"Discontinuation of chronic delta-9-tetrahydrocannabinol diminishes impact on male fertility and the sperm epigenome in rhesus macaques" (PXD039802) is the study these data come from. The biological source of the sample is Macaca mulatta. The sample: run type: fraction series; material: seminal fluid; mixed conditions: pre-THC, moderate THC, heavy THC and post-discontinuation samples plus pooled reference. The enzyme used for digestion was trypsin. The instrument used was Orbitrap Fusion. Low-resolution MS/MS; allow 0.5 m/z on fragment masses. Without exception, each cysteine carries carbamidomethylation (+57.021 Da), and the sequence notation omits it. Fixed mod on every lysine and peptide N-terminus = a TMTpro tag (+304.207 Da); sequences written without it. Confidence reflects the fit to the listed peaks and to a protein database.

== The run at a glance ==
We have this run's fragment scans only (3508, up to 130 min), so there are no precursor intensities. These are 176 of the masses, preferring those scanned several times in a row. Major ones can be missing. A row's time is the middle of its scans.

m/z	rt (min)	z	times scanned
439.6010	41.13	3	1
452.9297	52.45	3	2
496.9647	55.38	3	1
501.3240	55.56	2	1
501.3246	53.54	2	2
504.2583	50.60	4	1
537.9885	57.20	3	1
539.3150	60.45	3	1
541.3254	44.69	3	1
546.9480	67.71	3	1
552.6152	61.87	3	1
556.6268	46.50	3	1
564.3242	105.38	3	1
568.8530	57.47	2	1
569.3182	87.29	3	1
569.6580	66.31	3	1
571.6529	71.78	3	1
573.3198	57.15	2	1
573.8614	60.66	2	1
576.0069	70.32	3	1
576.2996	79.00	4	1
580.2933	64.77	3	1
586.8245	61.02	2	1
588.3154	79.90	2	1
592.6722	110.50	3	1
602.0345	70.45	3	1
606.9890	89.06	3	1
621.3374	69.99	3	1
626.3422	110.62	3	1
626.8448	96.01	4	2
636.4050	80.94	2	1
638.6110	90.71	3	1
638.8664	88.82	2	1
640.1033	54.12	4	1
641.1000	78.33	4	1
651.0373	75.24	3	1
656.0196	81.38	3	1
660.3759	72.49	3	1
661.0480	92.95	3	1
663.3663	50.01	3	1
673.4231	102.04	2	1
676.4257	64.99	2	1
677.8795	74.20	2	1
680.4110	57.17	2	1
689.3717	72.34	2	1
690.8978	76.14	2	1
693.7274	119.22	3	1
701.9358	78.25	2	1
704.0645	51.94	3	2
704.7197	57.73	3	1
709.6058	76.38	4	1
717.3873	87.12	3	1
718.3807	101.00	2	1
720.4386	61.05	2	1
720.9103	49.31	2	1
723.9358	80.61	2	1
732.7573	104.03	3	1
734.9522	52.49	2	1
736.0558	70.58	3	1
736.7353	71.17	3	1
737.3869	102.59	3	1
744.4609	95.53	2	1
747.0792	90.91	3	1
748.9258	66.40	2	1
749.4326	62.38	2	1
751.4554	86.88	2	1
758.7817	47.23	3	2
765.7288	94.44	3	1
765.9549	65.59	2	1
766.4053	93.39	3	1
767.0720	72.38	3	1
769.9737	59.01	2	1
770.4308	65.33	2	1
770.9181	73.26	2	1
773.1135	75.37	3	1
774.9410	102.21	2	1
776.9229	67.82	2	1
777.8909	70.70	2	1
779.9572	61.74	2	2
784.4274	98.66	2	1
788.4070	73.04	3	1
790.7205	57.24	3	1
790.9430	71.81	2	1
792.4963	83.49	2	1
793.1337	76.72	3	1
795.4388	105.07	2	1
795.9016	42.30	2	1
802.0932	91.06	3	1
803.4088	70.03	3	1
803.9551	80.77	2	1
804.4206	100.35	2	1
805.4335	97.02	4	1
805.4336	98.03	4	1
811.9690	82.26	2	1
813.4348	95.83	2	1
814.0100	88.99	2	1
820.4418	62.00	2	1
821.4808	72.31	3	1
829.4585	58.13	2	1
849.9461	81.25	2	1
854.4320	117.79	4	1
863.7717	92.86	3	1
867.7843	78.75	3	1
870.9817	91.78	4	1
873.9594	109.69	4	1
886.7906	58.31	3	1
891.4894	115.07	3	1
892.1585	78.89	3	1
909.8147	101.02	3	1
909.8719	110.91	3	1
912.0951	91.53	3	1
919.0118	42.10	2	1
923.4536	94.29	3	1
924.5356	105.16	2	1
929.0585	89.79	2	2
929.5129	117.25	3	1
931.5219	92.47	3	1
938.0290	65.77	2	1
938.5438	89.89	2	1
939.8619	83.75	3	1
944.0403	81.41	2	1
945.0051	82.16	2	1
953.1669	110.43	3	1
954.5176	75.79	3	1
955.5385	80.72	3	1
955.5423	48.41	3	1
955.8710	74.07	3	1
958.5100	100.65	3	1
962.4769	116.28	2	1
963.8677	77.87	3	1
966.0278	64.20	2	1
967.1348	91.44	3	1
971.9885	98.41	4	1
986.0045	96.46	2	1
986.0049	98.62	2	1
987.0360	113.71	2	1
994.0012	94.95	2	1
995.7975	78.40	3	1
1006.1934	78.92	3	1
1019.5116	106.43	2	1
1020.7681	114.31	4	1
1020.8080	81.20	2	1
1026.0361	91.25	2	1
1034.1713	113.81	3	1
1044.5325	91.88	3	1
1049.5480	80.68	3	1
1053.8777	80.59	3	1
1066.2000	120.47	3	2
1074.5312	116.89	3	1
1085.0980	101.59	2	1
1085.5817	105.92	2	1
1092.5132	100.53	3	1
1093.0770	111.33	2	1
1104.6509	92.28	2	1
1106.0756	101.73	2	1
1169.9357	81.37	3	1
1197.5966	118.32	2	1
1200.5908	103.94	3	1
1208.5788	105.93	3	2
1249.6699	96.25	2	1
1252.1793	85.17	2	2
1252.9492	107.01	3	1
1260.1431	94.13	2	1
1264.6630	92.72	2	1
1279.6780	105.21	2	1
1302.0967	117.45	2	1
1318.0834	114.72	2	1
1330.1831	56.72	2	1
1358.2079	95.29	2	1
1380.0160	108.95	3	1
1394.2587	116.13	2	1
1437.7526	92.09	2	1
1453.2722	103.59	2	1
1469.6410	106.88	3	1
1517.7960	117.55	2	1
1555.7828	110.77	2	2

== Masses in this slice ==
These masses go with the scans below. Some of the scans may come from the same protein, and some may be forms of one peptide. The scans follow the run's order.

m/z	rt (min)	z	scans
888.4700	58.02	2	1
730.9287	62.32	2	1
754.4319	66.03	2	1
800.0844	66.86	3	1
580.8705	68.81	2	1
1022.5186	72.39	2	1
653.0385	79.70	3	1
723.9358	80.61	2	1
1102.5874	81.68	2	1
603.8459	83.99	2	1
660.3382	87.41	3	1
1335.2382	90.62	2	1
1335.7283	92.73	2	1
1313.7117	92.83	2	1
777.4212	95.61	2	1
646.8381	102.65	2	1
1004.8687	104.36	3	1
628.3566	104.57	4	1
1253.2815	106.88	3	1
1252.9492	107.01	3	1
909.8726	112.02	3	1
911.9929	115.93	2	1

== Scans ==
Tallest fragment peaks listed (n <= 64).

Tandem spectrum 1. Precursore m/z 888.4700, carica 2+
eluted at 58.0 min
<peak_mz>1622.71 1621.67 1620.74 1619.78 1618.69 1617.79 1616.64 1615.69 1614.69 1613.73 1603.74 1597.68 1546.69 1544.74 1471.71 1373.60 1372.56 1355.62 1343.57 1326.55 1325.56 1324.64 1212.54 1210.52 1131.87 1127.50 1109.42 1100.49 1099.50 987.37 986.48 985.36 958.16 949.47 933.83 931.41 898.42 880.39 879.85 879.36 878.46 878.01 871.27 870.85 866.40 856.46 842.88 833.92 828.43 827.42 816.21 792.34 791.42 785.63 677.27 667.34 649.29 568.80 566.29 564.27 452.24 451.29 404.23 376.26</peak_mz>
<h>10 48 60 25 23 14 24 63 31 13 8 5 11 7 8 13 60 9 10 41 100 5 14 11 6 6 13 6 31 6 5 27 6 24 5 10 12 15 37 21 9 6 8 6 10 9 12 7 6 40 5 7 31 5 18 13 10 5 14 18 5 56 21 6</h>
First choice: VCLNSACTDK (confidence 0.99)
Explained peaks: 1325.56: b9, 1372.56: y9, 451.29: y1, 1326.55: b9 iso1, 827.42: y4, 879.85: prec-H2O++, 791.42: b4, 1099.50: y7, 985.36: y6, 949.47: b6, 404.23: b1, 564.27: b2, 677.27: b3, 566.29: y2, 1212.54: y8, 1373.60: y9 iso1, 667.34: y3, 1109.42: b7, 898.42: y5, 1210.52: b8, 931.41: b6-H2O, 649.29: a3 or y3-H2O, 878.46: b5, 1355.62: y9-NH3, 792.34: b4 iso1, 376.26: a1, 828.43: y4 iso1, 1100.49: y7 iso1, 986.48: y6 iso1, 452.24: y1 iso1

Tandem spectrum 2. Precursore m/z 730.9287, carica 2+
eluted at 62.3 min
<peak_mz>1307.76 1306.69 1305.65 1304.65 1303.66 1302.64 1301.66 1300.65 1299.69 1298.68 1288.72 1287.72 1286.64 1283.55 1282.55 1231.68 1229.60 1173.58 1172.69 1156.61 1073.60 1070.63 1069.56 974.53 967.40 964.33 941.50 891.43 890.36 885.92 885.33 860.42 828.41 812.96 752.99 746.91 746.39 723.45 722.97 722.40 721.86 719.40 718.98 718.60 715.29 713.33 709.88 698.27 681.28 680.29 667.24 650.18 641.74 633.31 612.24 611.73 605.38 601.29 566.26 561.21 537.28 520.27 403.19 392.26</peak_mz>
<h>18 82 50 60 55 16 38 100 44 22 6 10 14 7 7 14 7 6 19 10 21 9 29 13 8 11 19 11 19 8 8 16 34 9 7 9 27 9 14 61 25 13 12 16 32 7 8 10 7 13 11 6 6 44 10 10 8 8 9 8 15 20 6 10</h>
First choice: SQIINNVVNR (confidence 0.99)
Explained peaks: 633.31: b3, 828.41: y7, 715.29: y6, 1069.56: y9, 746.39: b4, 721.86: prec-H2O++, 1073.60: b7, 520.27: b2, 941.50: y8, 1172.69: b8, 860.42: b5, 1286.64: b9, 974.53: b6, 1287.72: b9 iso1, 698.27: y6-NH3, 392.26: b1, 1070.63: y9 iso1, 605.38: a3, 601.29: y5, 1173.58: b8 iso1

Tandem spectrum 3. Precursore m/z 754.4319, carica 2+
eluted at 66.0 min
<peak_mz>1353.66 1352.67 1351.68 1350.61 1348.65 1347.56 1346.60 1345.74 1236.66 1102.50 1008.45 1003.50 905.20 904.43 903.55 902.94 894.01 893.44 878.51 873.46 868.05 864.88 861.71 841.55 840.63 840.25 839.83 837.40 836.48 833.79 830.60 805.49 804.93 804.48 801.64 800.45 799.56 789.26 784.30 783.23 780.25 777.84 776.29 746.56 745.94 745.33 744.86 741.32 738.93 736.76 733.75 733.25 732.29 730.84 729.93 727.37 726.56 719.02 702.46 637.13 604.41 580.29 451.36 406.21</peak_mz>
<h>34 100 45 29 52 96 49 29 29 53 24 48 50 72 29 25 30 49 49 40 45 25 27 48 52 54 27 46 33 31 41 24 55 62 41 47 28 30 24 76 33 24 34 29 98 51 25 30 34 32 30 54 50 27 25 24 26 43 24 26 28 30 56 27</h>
First choice: TVVQYLNNPR (confidence 0.99)
Explained peaks: 904.43: y7, 1102.50: y9, 745.33: prec-H2O++, 732.29: b4, 1003.50: y8, 776.29: y6, 1236.66: b8, 604.41: b3, 406.21: b1, 1008.45: b6

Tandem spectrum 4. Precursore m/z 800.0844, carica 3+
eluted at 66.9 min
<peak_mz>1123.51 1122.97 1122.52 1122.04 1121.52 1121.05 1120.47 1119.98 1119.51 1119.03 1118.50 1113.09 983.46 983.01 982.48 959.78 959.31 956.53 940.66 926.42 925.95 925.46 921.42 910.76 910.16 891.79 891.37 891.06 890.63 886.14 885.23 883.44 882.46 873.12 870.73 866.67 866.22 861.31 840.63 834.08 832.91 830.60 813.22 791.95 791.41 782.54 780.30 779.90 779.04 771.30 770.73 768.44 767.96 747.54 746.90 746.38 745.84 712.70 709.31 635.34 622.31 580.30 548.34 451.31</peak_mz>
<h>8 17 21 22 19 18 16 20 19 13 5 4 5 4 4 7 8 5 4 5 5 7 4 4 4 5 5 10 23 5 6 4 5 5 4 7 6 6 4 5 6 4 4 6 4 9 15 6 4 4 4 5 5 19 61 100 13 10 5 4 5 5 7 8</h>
First choice: ENERFFGDSAASM(+15.99)AIK at M+1 (confidence 0.55) or ENELCSTTAYFRGNK (confidence 0.20)
Different peptides fit this precursor.
Explained peaks, assuming the first: 782.54: y4, 451.31: y1, 925.46: y14++, 548.34: b2, 940.66: y6, 635.34: y3

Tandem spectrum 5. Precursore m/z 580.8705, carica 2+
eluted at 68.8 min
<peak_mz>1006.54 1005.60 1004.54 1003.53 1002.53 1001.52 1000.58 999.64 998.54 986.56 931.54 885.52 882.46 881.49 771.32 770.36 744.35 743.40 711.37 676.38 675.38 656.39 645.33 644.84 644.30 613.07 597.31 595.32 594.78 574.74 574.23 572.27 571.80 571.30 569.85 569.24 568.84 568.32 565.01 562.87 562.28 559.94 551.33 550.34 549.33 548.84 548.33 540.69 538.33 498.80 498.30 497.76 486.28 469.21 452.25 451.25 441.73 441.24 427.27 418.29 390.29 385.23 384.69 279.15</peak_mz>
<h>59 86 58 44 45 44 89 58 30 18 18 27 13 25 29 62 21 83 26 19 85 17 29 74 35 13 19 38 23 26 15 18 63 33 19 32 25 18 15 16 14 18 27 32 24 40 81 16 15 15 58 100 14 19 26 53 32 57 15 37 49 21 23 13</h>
First choice: ISGLPITR (confidence 0.90)
Explained peaks: 675.38: b4, 743.40: y7, 571.80: prec-H2O++, 390.29: a1, 418.29: b1, 885.52: b6, 744.35: y7 iso1, 676.38: b4 iso1, 469.21: y4-NH3, 986.56: b7, 656.39: y6, 562.28: b3, 486.28: y4

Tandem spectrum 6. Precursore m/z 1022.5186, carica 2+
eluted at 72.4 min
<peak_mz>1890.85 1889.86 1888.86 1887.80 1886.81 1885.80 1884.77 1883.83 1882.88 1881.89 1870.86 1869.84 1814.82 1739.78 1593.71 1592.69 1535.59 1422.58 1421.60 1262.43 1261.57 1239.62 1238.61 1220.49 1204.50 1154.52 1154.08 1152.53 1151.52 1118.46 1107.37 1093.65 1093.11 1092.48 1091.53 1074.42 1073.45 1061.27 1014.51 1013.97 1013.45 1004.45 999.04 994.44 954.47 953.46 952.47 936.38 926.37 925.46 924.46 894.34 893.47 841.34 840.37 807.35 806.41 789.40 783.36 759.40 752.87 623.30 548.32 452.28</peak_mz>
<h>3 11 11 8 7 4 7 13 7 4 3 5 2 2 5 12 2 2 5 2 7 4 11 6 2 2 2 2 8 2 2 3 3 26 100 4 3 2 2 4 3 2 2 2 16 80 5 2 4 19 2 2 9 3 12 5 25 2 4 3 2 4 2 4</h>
First choice: FGNCGIPTSPGSQYVR (confidence 0.99)
Explained peaks: 1091.53: y10, 953.46: b6, 1092.48: y10 iso1, 806.41: y7, 925.46: a6, 954.47: b6 iso1, 840.37: b5, 1592.69: y15, 1238.61: b9, 893.47: y8, 1151.52: b8, 1261.57: y12, 1220.49: b9-H2O, 1593.71: y15 iso1, 1421.60: y13, 1869.84: b15, 807.35: y7 iso1, 452.28: b1, 623.30: b3, 1239.62: b9 iso1, 1074.42: y10-NH3, 783.36: b4, 1013.45: prec-H2O++, 841.34: b5 iso1, 759.40: y14-H2O++, 1870.86: b15 iso1, 1073.45: y10-H2O, 1204.50: y11, 936.38: b6-NH3, 894.34: y8 iso1, 548.32: y4-NH3, 994.44: y9, 789.40: y7-NH3, 1422.58: y13 iso1, 1262.43: y12 iso1, 1152.53: b8 iso1

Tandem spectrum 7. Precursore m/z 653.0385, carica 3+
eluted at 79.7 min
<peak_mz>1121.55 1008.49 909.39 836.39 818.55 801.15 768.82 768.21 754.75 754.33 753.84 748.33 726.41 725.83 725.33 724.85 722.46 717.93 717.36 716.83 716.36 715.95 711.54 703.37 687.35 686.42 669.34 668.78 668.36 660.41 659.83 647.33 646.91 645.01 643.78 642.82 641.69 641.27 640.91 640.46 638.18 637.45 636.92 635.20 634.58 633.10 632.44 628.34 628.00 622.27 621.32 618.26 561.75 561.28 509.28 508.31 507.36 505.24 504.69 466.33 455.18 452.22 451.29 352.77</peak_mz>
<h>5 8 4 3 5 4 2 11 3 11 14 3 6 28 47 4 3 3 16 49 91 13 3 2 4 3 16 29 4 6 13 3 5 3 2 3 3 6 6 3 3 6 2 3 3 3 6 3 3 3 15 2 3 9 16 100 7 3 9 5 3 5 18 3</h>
First choice: ETCDVVINTLGK (confidence 0.99)
Explained peaks: 508.31: y2, 716.36: b10-H2O++, 725.33: b10++, 668.78: b9++, 451.29: y1, 509.28: y2 iso1, 621.32: y3, 659.83: b9-H2O++, 754.33: b11++, 561.28: b7++, 504.69: b6++, 1008.49: b6, 507.36: a2, 452.22: y1 iso1, 1121.55: b7, 909.39: b5, 622.27: y3 iso1, 722.46: y4, 836.39: y5

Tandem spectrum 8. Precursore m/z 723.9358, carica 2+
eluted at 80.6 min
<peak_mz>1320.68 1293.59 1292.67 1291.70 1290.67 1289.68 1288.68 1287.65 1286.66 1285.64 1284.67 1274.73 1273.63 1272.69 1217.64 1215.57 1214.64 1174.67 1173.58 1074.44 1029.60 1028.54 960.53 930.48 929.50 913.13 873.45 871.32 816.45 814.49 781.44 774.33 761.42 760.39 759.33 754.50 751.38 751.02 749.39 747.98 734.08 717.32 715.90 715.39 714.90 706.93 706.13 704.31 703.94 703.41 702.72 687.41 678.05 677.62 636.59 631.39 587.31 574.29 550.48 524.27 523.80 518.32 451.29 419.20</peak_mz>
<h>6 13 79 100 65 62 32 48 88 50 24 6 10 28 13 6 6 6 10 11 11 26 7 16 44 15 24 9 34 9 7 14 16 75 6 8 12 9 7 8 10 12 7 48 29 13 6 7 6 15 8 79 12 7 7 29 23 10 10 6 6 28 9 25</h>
First choice: NVLELSNVVR (confidence 0.99)
Explained peaks: 687.41: y6, 760.39: b4, 929.50: y8, 816.45: y7, 714.90: prec-H2O++, 631.39: b3, 518.32: b2, 1272.69: b9, 1028.54: y9, 419.20: b1, 873.45: b5, 930.48: y8 iso1, 761.42: b4 iso1, 1029.60: y9 iso1, 1074.44: b7, 1173.58: b8, 1273.63: b9 iso1, 574.29: y5, 960.53: b6, 1174.67: b8 iso1

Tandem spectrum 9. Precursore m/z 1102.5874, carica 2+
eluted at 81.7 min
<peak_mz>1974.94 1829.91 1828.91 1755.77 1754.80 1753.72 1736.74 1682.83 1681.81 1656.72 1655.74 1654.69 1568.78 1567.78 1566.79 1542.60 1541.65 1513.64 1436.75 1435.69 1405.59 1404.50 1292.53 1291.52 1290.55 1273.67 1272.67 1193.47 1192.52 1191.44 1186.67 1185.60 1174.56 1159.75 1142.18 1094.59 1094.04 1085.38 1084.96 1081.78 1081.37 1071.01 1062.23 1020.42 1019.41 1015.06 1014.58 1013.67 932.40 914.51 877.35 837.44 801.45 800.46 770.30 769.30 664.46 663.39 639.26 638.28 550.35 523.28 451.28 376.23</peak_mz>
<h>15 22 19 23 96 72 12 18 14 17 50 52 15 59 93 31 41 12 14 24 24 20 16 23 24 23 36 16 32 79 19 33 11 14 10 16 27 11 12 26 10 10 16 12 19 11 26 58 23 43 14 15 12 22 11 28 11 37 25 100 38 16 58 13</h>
First choice: AFDMYSGDVNHLVK (confidence 0.99)
Explained peaks: 638.28: b3, 1754.80: b13 iso1, 1566.79: y11, 1191.44: b8, 1753.72: b13, 1567.78: y11 iso1, 451.28: y1, 1013.67: y6, 1654.69: b12, 1655.74: b12 iso1, 914.51: y5, 1541.65: b11, 550.35: y2, 663.39: y3, 1272.67: y9, 1185.60: y8, 1192.52: b8 iso1, 1542.60: b11 iso1, 769.30: b4, 1014.58: y6 iso1, 639.26: b3 iso1, 1435.69: y10, 1290.55: b9, 932.40: b5, 1291.52: b9 iso1, 1273.67: y9 iso1, 1829.91: y13 iso1, 800.46: y4, 1404.50: b10, 1828.91: y13, 1186.67: y8 iso1, 1019.41: b6, 1682.83: y12 iso1, 523.28: b2, 1436.75: y10 iso1, 1681.81: y12, 877.35: b13++, 376.23: b1, 1020.42: b6 iso1, 1736.74: b13-NH3, 1513.64: a11, 801.45: y4 iso1, 664.46: y3 iso1, 770.30: b4 iso1

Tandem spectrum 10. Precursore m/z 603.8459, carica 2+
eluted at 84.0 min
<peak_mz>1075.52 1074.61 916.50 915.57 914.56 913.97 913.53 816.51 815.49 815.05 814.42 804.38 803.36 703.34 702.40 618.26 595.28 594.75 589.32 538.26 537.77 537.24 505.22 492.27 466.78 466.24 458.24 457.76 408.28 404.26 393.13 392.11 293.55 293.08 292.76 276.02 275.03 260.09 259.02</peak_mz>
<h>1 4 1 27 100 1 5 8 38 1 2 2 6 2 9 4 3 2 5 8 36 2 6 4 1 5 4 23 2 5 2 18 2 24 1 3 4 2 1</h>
First choice: VTLGENNR (confidence 0.60)
Explained peaks: 702.40: y6, 505.22: b2, 803.36: y7, 589.32: y5, 404.26: b1, 618.26: b3, 594.75: prec-H2O++, 703.34: y6 iso1

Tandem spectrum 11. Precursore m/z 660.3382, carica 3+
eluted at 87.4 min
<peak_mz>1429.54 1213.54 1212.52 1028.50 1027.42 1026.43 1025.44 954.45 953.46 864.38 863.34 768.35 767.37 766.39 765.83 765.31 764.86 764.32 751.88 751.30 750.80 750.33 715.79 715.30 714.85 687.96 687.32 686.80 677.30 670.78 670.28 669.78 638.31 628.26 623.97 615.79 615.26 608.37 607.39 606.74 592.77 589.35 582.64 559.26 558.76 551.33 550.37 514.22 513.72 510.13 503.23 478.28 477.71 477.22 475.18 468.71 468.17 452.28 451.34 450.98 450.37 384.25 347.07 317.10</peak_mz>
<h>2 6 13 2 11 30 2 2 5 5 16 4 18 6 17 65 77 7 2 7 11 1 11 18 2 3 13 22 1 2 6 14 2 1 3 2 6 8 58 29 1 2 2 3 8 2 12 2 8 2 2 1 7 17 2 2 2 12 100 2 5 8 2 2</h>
First choice: ADEGWYWCGVK (confidence 0.99)
Explained peaks: 451.34: y1, 764.86: b10++, 607.39: y3, 1026.43: b6, 606.74: b7++, 686.80: b8++, 767.37: y4, 715.30: b9++, 477.22: y5++, 863.34: b5, 1212.52: b7, 452.28: y1 iso1, 550.37: y2, 1027.42: b6 iso1, 513.72: b6++, 558.76: y6++, 608.37: y3 iso1, 384.25: y4++, 1213.54: b7 iso1, 864.38: b5 iso1, 953.46: y5, 768.35: y4 iso1, 589.35: y3-H2O, 551.33: y2 iso1, 1429.54: b9, 954.45: y5 iso1, 677.30: b4

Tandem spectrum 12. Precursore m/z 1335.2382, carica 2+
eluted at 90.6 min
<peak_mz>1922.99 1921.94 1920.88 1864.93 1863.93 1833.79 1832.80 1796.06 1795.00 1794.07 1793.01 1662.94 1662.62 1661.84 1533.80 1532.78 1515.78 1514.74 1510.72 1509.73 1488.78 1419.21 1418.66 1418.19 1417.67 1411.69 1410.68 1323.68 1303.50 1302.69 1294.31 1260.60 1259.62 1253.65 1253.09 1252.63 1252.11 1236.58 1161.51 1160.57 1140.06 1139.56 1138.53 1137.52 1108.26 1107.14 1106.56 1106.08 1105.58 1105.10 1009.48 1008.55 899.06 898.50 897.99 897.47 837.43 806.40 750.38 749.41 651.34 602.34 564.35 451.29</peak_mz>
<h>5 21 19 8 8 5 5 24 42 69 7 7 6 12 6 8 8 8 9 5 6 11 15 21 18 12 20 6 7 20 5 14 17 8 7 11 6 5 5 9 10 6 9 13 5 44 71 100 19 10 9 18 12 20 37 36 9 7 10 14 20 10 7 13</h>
First choice: SPIFGPQEVSSVEGNSVSIK (confidence 0.99)
Explained peaks: 1921.94: y16 iso1, 651.34: y3, 1410.68: y11, 1920.88: y16, 1008.55: y7, 1259.62: b9, 1260.60: b9 iso1, 749.41: b4, 451.29: y1, 1137.52: y8, 1411.69: y11 iso1, 1661.84: b13, 602.34: b3, 1140.06: y19++, 1009.48: y7 iso1, 837.43: y5, 1160.57: b8, 1138.53: y8 iso1, 1864.93: y15 iso1, 1863.93: y15, 1532.78: b12, 1514.74: b12-H2O, 806.40: b5, 564.35: y2, 1533.80: b12 iso1, 1323.68: y10, 1236.58: y9, 1161.51: b8 iso1, 1833.79: b15 iso1, 1509.73: y12, 1832.80: b15

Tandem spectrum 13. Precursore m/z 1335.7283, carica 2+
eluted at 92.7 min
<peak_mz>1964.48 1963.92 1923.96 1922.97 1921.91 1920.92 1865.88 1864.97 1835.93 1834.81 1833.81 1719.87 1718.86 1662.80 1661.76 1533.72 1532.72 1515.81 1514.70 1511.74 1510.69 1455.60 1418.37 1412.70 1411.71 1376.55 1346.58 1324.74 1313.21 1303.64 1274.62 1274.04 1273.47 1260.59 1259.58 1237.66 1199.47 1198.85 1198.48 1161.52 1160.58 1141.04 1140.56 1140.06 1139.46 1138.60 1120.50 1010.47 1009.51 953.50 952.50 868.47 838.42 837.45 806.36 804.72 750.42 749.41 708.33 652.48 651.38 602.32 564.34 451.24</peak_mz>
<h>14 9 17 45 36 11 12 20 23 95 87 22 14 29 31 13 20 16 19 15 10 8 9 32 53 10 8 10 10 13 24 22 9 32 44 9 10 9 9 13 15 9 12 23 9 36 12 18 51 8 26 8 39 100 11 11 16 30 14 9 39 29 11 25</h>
Compared with scan 12, the neutral mass is about 0.98 Da heavier. Recurring here: scan 12's b9, b12, b13, y1, y2, y3, y5 and y19++.
First choice: SPIFGPQEVSSVEGN(+0.98)SVSIK (confidence 0.99)
Explained peaks: 837.45: y5, 1834.81: b15 iso1, 1833.81: b15, 1411.71: y11, 1009.51: y7, 1922.97: y16 iso1, 1259.58: b9, 651.38: y3, 838.42: y5 iso1, 1138.60: y8, 1921.91: y16, 1412.70: y11 iso1, 1260.59: b9 iso1, 1661.76: b13, 749.41: b4, 1662.80: b13 iso1, 602.32: b3, 952.50: y6, 451.24: y1, 1140.06: y19++, 1532.72: b12, 1864.97: y15, 1514.70: b12-H2O, 1010.47: y7 iso1, 1515.81: b12-H2O iso1, 750.42: y4, 1160.58: b8, 1718.86: b14, 1161.52: b8 iso1, 1533.72: b12 iso1, 1865.88: y15 iso1, 1120.50: y8-H2O, 806.36: b5, 1920.92: b16, 564.34: y2, 1324.74: y10, 1510.69: y12, 1139.46: y8 iso1, 1237.66: y9, 652.48: y3 iso1, 953.50: y6 iso1, 1346.58: b10

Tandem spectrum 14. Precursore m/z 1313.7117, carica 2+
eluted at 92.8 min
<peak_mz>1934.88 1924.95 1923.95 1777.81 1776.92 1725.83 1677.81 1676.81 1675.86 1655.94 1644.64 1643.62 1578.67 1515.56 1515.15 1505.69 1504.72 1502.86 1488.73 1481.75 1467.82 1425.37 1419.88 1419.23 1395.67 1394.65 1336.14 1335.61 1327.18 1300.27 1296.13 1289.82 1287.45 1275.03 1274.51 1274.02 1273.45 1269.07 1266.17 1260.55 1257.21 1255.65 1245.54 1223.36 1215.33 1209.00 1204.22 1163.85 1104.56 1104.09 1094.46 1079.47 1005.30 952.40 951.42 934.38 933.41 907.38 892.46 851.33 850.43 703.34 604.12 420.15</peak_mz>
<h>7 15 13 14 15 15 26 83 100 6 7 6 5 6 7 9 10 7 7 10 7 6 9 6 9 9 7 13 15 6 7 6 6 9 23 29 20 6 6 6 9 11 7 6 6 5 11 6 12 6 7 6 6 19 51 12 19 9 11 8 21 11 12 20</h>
First choice: DPSVFTPPSTCQIAQLEK (confidence 0.99)
Explained peaks: 1675.86: y12, 1676.81: y12 iso1, 951.42: b6, 850.43: b5, 420.15: b1, 933.41: b6-H2O, 952.40: b6 iso1, 1924.95: y14 iso1, 1776.92: y13, 1777.81: y13 iso1, 1923.95: y14, 934.38: b6-H2O iso1, 1104.56: y17++, 604.12: b3, 703.34: b4, 892.46: y5, 1481.75: y10, 1395.67: y9 iso1, 1394.65: y9, 851.33: b5 iso1, 1578.67: y11

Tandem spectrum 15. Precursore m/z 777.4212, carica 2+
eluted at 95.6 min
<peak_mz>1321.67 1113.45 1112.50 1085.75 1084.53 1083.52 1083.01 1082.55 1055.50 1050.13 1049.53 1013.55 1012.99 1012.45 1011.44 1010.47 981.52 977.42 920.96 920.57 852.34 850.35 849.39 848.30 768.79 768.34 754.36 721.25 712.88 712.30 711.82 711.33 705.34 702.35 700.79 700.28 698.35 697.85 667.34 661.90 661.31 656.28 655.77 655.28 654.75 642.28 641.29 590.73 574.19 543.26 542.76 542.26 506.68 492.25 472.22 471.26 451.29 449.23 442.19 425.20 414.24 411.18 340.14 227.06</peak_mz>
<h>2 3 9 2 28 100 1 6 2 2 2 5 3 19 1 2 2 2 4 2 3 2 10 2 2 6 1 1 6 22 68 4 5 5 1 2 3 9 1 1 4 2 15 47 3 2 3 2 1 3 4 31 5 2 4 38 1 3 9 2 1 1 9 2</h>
First choice: not identified

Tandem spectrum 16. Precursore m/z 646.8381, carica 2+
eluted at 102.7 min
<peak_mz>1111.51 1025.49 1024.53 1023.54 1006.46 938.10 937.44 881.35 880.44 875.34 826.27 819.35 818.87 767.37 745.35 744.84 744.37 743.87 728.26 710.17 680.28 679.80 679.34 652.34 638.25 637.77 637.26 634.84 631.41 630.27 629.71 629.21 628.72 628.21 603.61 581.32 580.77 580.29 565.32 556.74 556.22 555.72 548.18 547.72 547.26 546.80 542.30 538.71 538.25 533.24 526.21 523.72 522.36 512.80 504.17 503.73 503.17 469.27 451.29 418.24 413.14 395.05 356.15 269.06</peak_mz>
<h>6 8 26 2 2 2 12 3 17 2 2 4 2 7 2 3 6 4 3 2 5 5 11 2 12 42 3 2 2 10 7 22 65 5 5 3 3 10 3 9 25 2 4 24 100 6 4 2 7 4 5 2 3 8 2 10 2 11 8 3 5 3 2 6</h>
First choice: LFSDLGSSY (confidence 0.99)
Explained peaks: 547.26: b2-H2O, 637.77: prec-H2O++, 1024.53: b7, 880.44: b5, 937.44: b6, 1025.49: b7 iso1, 767.37: b4, 269.06: y2, 1111.51: b8, 413.14: y4, 526.21: y5, 565.32: b2, 418.24: b1, 395.05: y4-H2O, 728.26: y7, 881.35: b5 iso1, 356.15: y3, 875.34: y8, 1006.46: b7-H2O, 652.34: b3, 710.17: y7-H2O

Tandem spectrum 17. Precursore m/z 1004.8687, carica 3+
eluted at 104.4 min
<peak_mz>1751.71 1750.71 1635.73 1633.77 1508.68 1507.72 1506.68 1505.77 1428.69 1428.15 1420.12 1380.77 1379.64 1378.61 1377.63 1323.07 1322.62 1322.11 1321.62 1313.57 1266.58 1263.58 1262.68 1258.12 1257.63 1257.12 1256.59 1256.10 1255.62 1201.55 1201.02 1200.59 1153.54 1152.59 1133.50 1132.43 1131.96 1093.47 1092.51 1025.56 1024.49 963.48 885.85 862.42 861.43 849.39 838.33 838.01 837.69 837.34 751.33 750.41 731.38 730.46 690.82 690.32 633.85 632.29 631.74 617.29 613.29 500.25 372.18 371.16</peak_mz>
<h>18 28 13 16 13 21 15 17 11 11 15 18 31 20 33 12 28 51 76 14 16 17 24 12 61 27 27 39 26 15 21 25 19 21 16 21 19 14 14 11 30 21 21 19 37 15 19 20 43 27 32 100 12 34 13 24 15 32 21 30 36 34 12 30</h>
First choice: AIQIMYQNLQQDGLENVHLEPVR (confidence 0.99)
Explained peaks: 750.41: y6, 1321.62: b20++, 1257.63: b19++, 861.43: b5, 613.29: y5, 730.46: b4, 500.25: y4, 1377.63: y12, 751.33: y6 iso1, 632.29: y11++, 1379.64: b9, 617.29: b3, 371.16: y3, 1024.49: b6, 1750.71: b12, 1200.59: b18++, 690.32: b9++, 1262.68: y11 or y21++, 1507.72: b10, 963.48: y8, 1152.59: b7, 1378.61: y12 iso1, 1153.54: b7 iso1, 1131.96: b17++, 862.42: b5 iso1, 1751.71: b12 iso1, 1380.77: b9 iso1, 1505.77: y13, 1266.58: b8, 1633.77: y14, 849.39: y7, 1420.12: b22++, 1506.68: y13 iso1, 1092.51: y9, 1635.73: b11, 1508.68: b10 iso1, 731.38: b4 iso1

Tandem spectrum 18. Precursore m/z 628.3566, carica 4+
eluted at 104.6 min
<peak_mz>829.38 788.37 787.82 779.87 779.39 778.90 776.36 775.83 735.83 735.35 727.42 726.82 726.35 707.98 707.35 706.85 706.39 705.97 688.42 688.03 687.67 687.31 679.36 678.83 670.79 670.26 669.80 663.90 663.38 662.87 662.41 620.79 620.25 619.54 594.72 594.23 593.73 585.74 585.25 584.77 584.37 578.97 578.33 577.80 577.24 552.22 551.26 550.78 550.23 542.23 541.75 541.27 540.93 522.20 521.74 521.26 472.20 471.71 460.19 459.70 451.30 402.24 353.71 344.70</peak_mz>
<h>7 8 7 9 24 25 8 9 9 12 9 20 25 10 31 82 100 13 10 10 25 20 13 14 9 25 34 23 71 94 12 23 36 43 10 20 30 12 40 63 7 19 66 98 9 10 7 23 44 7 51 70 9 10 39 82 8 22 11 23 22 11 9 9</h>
First choice: EIPGGALVLVASYDDPGTK (confidence 0.90)
Explained peaks: 577.80: b9++, 662.87: b11++, 706.85: b12++, 451.30: y1, 678.83: y10++, 735.35: y11++, 552.22: y2, 788.37: b13++, 829.38: b6

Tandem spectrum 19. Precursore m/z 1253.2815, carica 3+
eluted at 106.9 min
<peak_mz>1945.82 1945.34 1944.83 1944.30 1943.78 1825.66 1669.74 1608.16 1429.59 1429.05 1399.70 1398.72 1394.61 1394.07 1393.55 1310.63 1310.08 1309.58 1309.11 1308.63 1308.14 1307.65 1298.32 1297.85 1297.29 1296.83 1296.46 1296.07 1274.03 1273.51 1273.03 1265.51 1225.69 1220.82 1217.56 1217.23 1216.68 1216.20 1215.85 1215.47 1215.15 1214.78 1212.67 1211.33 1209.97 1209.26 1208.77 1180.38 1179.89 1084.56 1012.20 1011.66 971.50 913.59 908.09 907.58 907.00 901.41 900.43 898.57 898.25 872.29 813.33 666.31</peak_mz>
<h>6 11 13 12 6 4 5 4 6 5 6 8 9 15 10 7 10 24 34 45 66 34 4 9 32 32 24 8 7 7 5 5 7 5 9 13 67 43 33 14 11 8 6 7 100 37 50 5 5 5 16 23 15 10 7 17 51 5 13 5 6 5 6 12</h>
First choice: SLWN(+0.98)GDTGECTDNAYVDTQLQIASFSQK (confidence 0.75) or SLWNGDTGECTDNAYVDTQLQIASFSQK at M+1 (confidence 0.10)
A deamidated peptide is hard to tell from a heavier isotope of the unmodified one.
Explained peaks, assuming the first: 1216.68: b19++, 1394.07: b22++, 971.50: y6, 900.43: y5, 666.31: y3, 1273.51: b20++, 1429.59: b23++, 813.33: y4, 1212.67: y8, 1084.56: y7, 1669.74: y12, 1265.51: b9, 901.41: y5 iso1

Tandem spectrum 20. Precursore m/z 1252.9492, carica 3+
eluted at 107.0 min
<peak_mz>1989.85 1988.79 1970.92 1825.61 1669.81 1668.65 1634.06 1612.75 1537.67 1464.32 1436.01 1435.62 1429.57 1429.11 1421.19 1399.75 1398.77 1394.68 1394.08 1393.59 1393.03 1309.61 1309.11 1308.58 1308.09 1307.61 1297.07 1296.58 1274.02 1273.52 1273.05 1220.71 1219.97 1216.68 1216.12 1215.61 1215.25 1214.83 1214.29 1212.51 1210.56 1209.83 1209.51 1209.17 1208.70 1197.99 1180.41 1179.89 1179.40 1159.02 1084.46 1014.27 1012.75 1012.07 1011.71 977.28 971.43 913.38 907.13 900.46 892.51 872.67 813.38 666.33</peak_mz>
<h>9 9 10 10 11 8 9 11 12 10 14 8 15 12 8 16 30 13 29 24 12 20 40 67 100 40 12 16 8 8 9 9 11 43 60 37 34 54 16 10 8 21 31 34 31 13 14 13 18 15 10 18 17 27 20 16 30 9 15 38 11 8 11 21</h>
First choice: SLWNGDTGECTDNAYVDTQLQIASFSQK (confidence 0.90)
Explained peaks: 1216.12: b19++, 900.46: y5, 971.43: y6, 1394.08: b22++, 666.33: y3, 977.28: b6, 1429.57: b23++, 1612.75: a12, 813.38: y4, 1669.81: y12, 1084.46: y7, 1825.61: b14, 1212.51: y8, 1989.85: b15 iso1, 913.38: b14++, 1988.79: b15, 1273.05: b20++, 1435.62: y10-H2O

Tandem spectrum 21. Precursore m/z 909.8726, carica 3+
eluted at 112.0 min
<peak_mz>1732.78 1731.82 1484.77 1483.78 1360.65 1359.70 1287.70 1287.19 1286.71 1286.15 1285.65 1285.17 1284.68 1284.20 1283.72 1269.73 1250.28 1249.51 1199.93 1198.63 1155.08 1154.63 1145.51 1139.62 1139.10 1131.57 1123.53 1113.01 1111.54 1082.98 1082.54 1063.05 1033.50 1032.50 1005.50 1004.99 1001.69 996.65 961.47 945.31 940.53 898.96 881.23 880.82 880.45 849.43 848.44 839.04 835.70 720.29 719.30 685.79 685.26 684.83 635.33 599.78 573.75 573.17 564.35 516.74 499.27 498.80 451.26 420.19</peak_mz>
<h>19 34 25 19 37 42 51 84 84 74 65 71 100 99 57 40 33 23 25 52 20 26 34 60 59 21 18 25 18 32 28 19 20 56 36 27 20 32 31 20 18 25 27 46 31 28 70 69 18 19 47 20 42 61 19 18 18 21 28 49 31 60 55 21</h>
First choice: DLADELALVDVASDKLK (confidence 0.99)
Explained peaks: 848.44: y10++ or b5, 498.80: y3++, 1139.62: b16++, 1032.50: b7, 451.26: y1, 1198.63: y5, 719.30: b4, 1359.70: b10, 1269.73: y6, 1360.65: b10 iso1, 1005.50: y13++, 1731.82: b14, 1145.51: b8, 996.65: y3, 1082.98: b15++, 961.47: b6, 564.35: y2, 1154.63: y16++, 573.17: b8++, 420.19: b1, 1033.50: b7 iso1, 720.29: b4 iso1, 1732.78: b14 iso1, 635.33: y6++, 1483.78: y8, 1063.05: y14++, 940.53: y12++, 1111.54: y4, 599.78: y5++

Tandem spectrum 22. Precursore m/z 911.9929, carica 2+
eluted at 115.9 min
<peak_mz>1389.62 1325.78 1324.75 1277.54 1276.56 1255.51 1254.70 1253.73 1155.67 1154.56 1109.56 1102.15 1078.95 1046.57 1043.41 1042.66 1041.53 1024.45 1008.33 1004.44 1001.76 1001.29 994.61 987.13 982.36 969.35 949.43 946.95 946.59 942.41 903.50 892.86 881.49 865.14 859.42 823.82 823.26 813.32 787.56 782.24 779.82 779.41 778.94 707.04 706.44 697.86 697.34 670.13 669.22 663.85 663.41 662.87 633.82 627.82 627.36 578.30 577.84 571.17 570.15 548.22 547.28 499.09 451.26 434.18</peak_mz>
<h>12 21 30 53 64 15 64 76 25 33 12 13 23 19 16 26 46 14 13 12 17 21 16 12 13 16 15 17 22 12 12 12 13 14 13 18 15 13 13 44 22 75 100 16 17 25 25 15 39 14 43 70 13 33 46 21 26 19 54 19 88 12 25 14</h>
First choice: EIPGGALVLVASYDD (confidence 0.99)
Explained peaks: 547.28: b2, 1253.73: b10, 1276.56: y13, 1254.70: b10 iso1, 570.15: y5, 1277.54: y13 iso1, 1041.53: b8, 782.24: y7, 669.22: y6, 1154.56: b9, 1324.75: b11, 1042.66: b8 iso1, 1155.67: b9 iso1, 1325.78: b11 iso1, 548.22: b2 iso1, 571.17: y5 iso1, 670.13: y6 iso1, 434.18: b1, 881.49: y8, 499.09: y4, 942.41: b7, 1389.62: y14

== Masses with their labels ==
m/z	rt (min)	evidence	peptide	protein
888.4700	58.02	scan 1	VCLNSACTDK	Uncharacterized protein (A0A1D5R6E7)
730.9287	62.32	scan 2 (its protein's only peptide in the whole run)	SQIINNVVNR	BPIFA2 (rests on one peptide)
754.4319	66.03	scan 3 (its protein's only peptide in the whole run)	TVVQYLNNPR	LRP2 (rests on one peptide)
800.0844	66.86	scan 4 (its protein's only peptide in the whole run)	ENERFFGDSAASM(+15.99)AIK at M+1 (uncertain)	HYOU1, if the peptide is right (rests on one peptide)
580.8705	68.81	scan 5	ISGLPITR	LDHC
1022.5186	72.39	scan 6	FGNCGIPTSPGSQYVR	Uncharacterized protein (A0A1D5R6E7)
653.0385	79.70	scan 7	ETCDVVINTLGK	PIGR
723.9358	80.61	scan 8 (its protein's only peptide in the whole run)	NVLELSNVVR	PTPRF (rests on one peptide)
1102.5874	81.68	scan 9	AFDMYSGDVNHLVK	FAM3D
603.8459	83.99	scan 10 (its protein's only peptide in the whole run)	VTLGENNR (uncertain)	SLFN12L, if the peptide is right (rests on one peptide)
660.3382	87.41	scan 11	ADEGWYWCGVK	PIGR
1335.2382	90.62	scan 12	SPIFGPQEVSSVEGNSVSIK	PIGR
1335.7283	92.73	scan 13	SPIFGPQEVSSVEGN(+0.98)SVSIK	PIGR
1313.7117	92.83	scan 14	DPSVFTPPSTCQIAQLEK	EPDR1
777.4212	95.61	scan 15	no label	-
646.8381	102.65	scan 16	LFSDLGSSY	FAM3D
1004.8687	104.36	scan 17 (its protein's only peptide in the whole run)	AIQIMYQNLQQDGLENVHLEPVR	CPQ (rests on one peptide)
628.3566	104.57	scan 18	EIPGGALVLVASYDDPGTK	FAM3D
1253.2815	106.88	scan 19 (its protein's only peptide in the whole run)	SLWN(+0.98)GDTGECTDNAYVDTQLQIASFSQK (uncertain)	KNG1 (rests on one peptide)
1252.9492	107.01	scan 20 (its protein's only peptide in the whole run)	SLWNGDTGECTDNAYVDTQLQIASFSQK	KNG1 (rests on one peptide)
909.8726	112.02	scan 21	DLADELALVDVASDKLK	LDHC
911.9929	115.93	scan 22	EIPGGALVLVASYDD	FAM3D

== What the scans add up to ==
- Scans 1 and 6: 2 peptides of Uncharacterized protein (LOC709999, A0A1D5R6E7). These scans cover residues 576-591 and 657-666 of its 831 residues.
- Scans 5 and 21: 2 peptides of L-lactate dehydrogenase (LDHC, F6R1L3). These scans cover residues 61-77 and 168-175 of its 343 residues.
- Scans 7, 11, 12 and 13: 3 peptides of Polymeric immunoglobulin receptor (PIGR, F6WY82). These scans cover residues 20-39, 277-288 and 537-547 of its 764 residues.
- Scans 9, 16, 18 and 22: 4 peptides of FAM3 metabolism regulating signaling molecule D (FAM3D, A0A5F7ZB60). These scans cover residues 122-135, 139-157 and 165-173 of its 228 residues.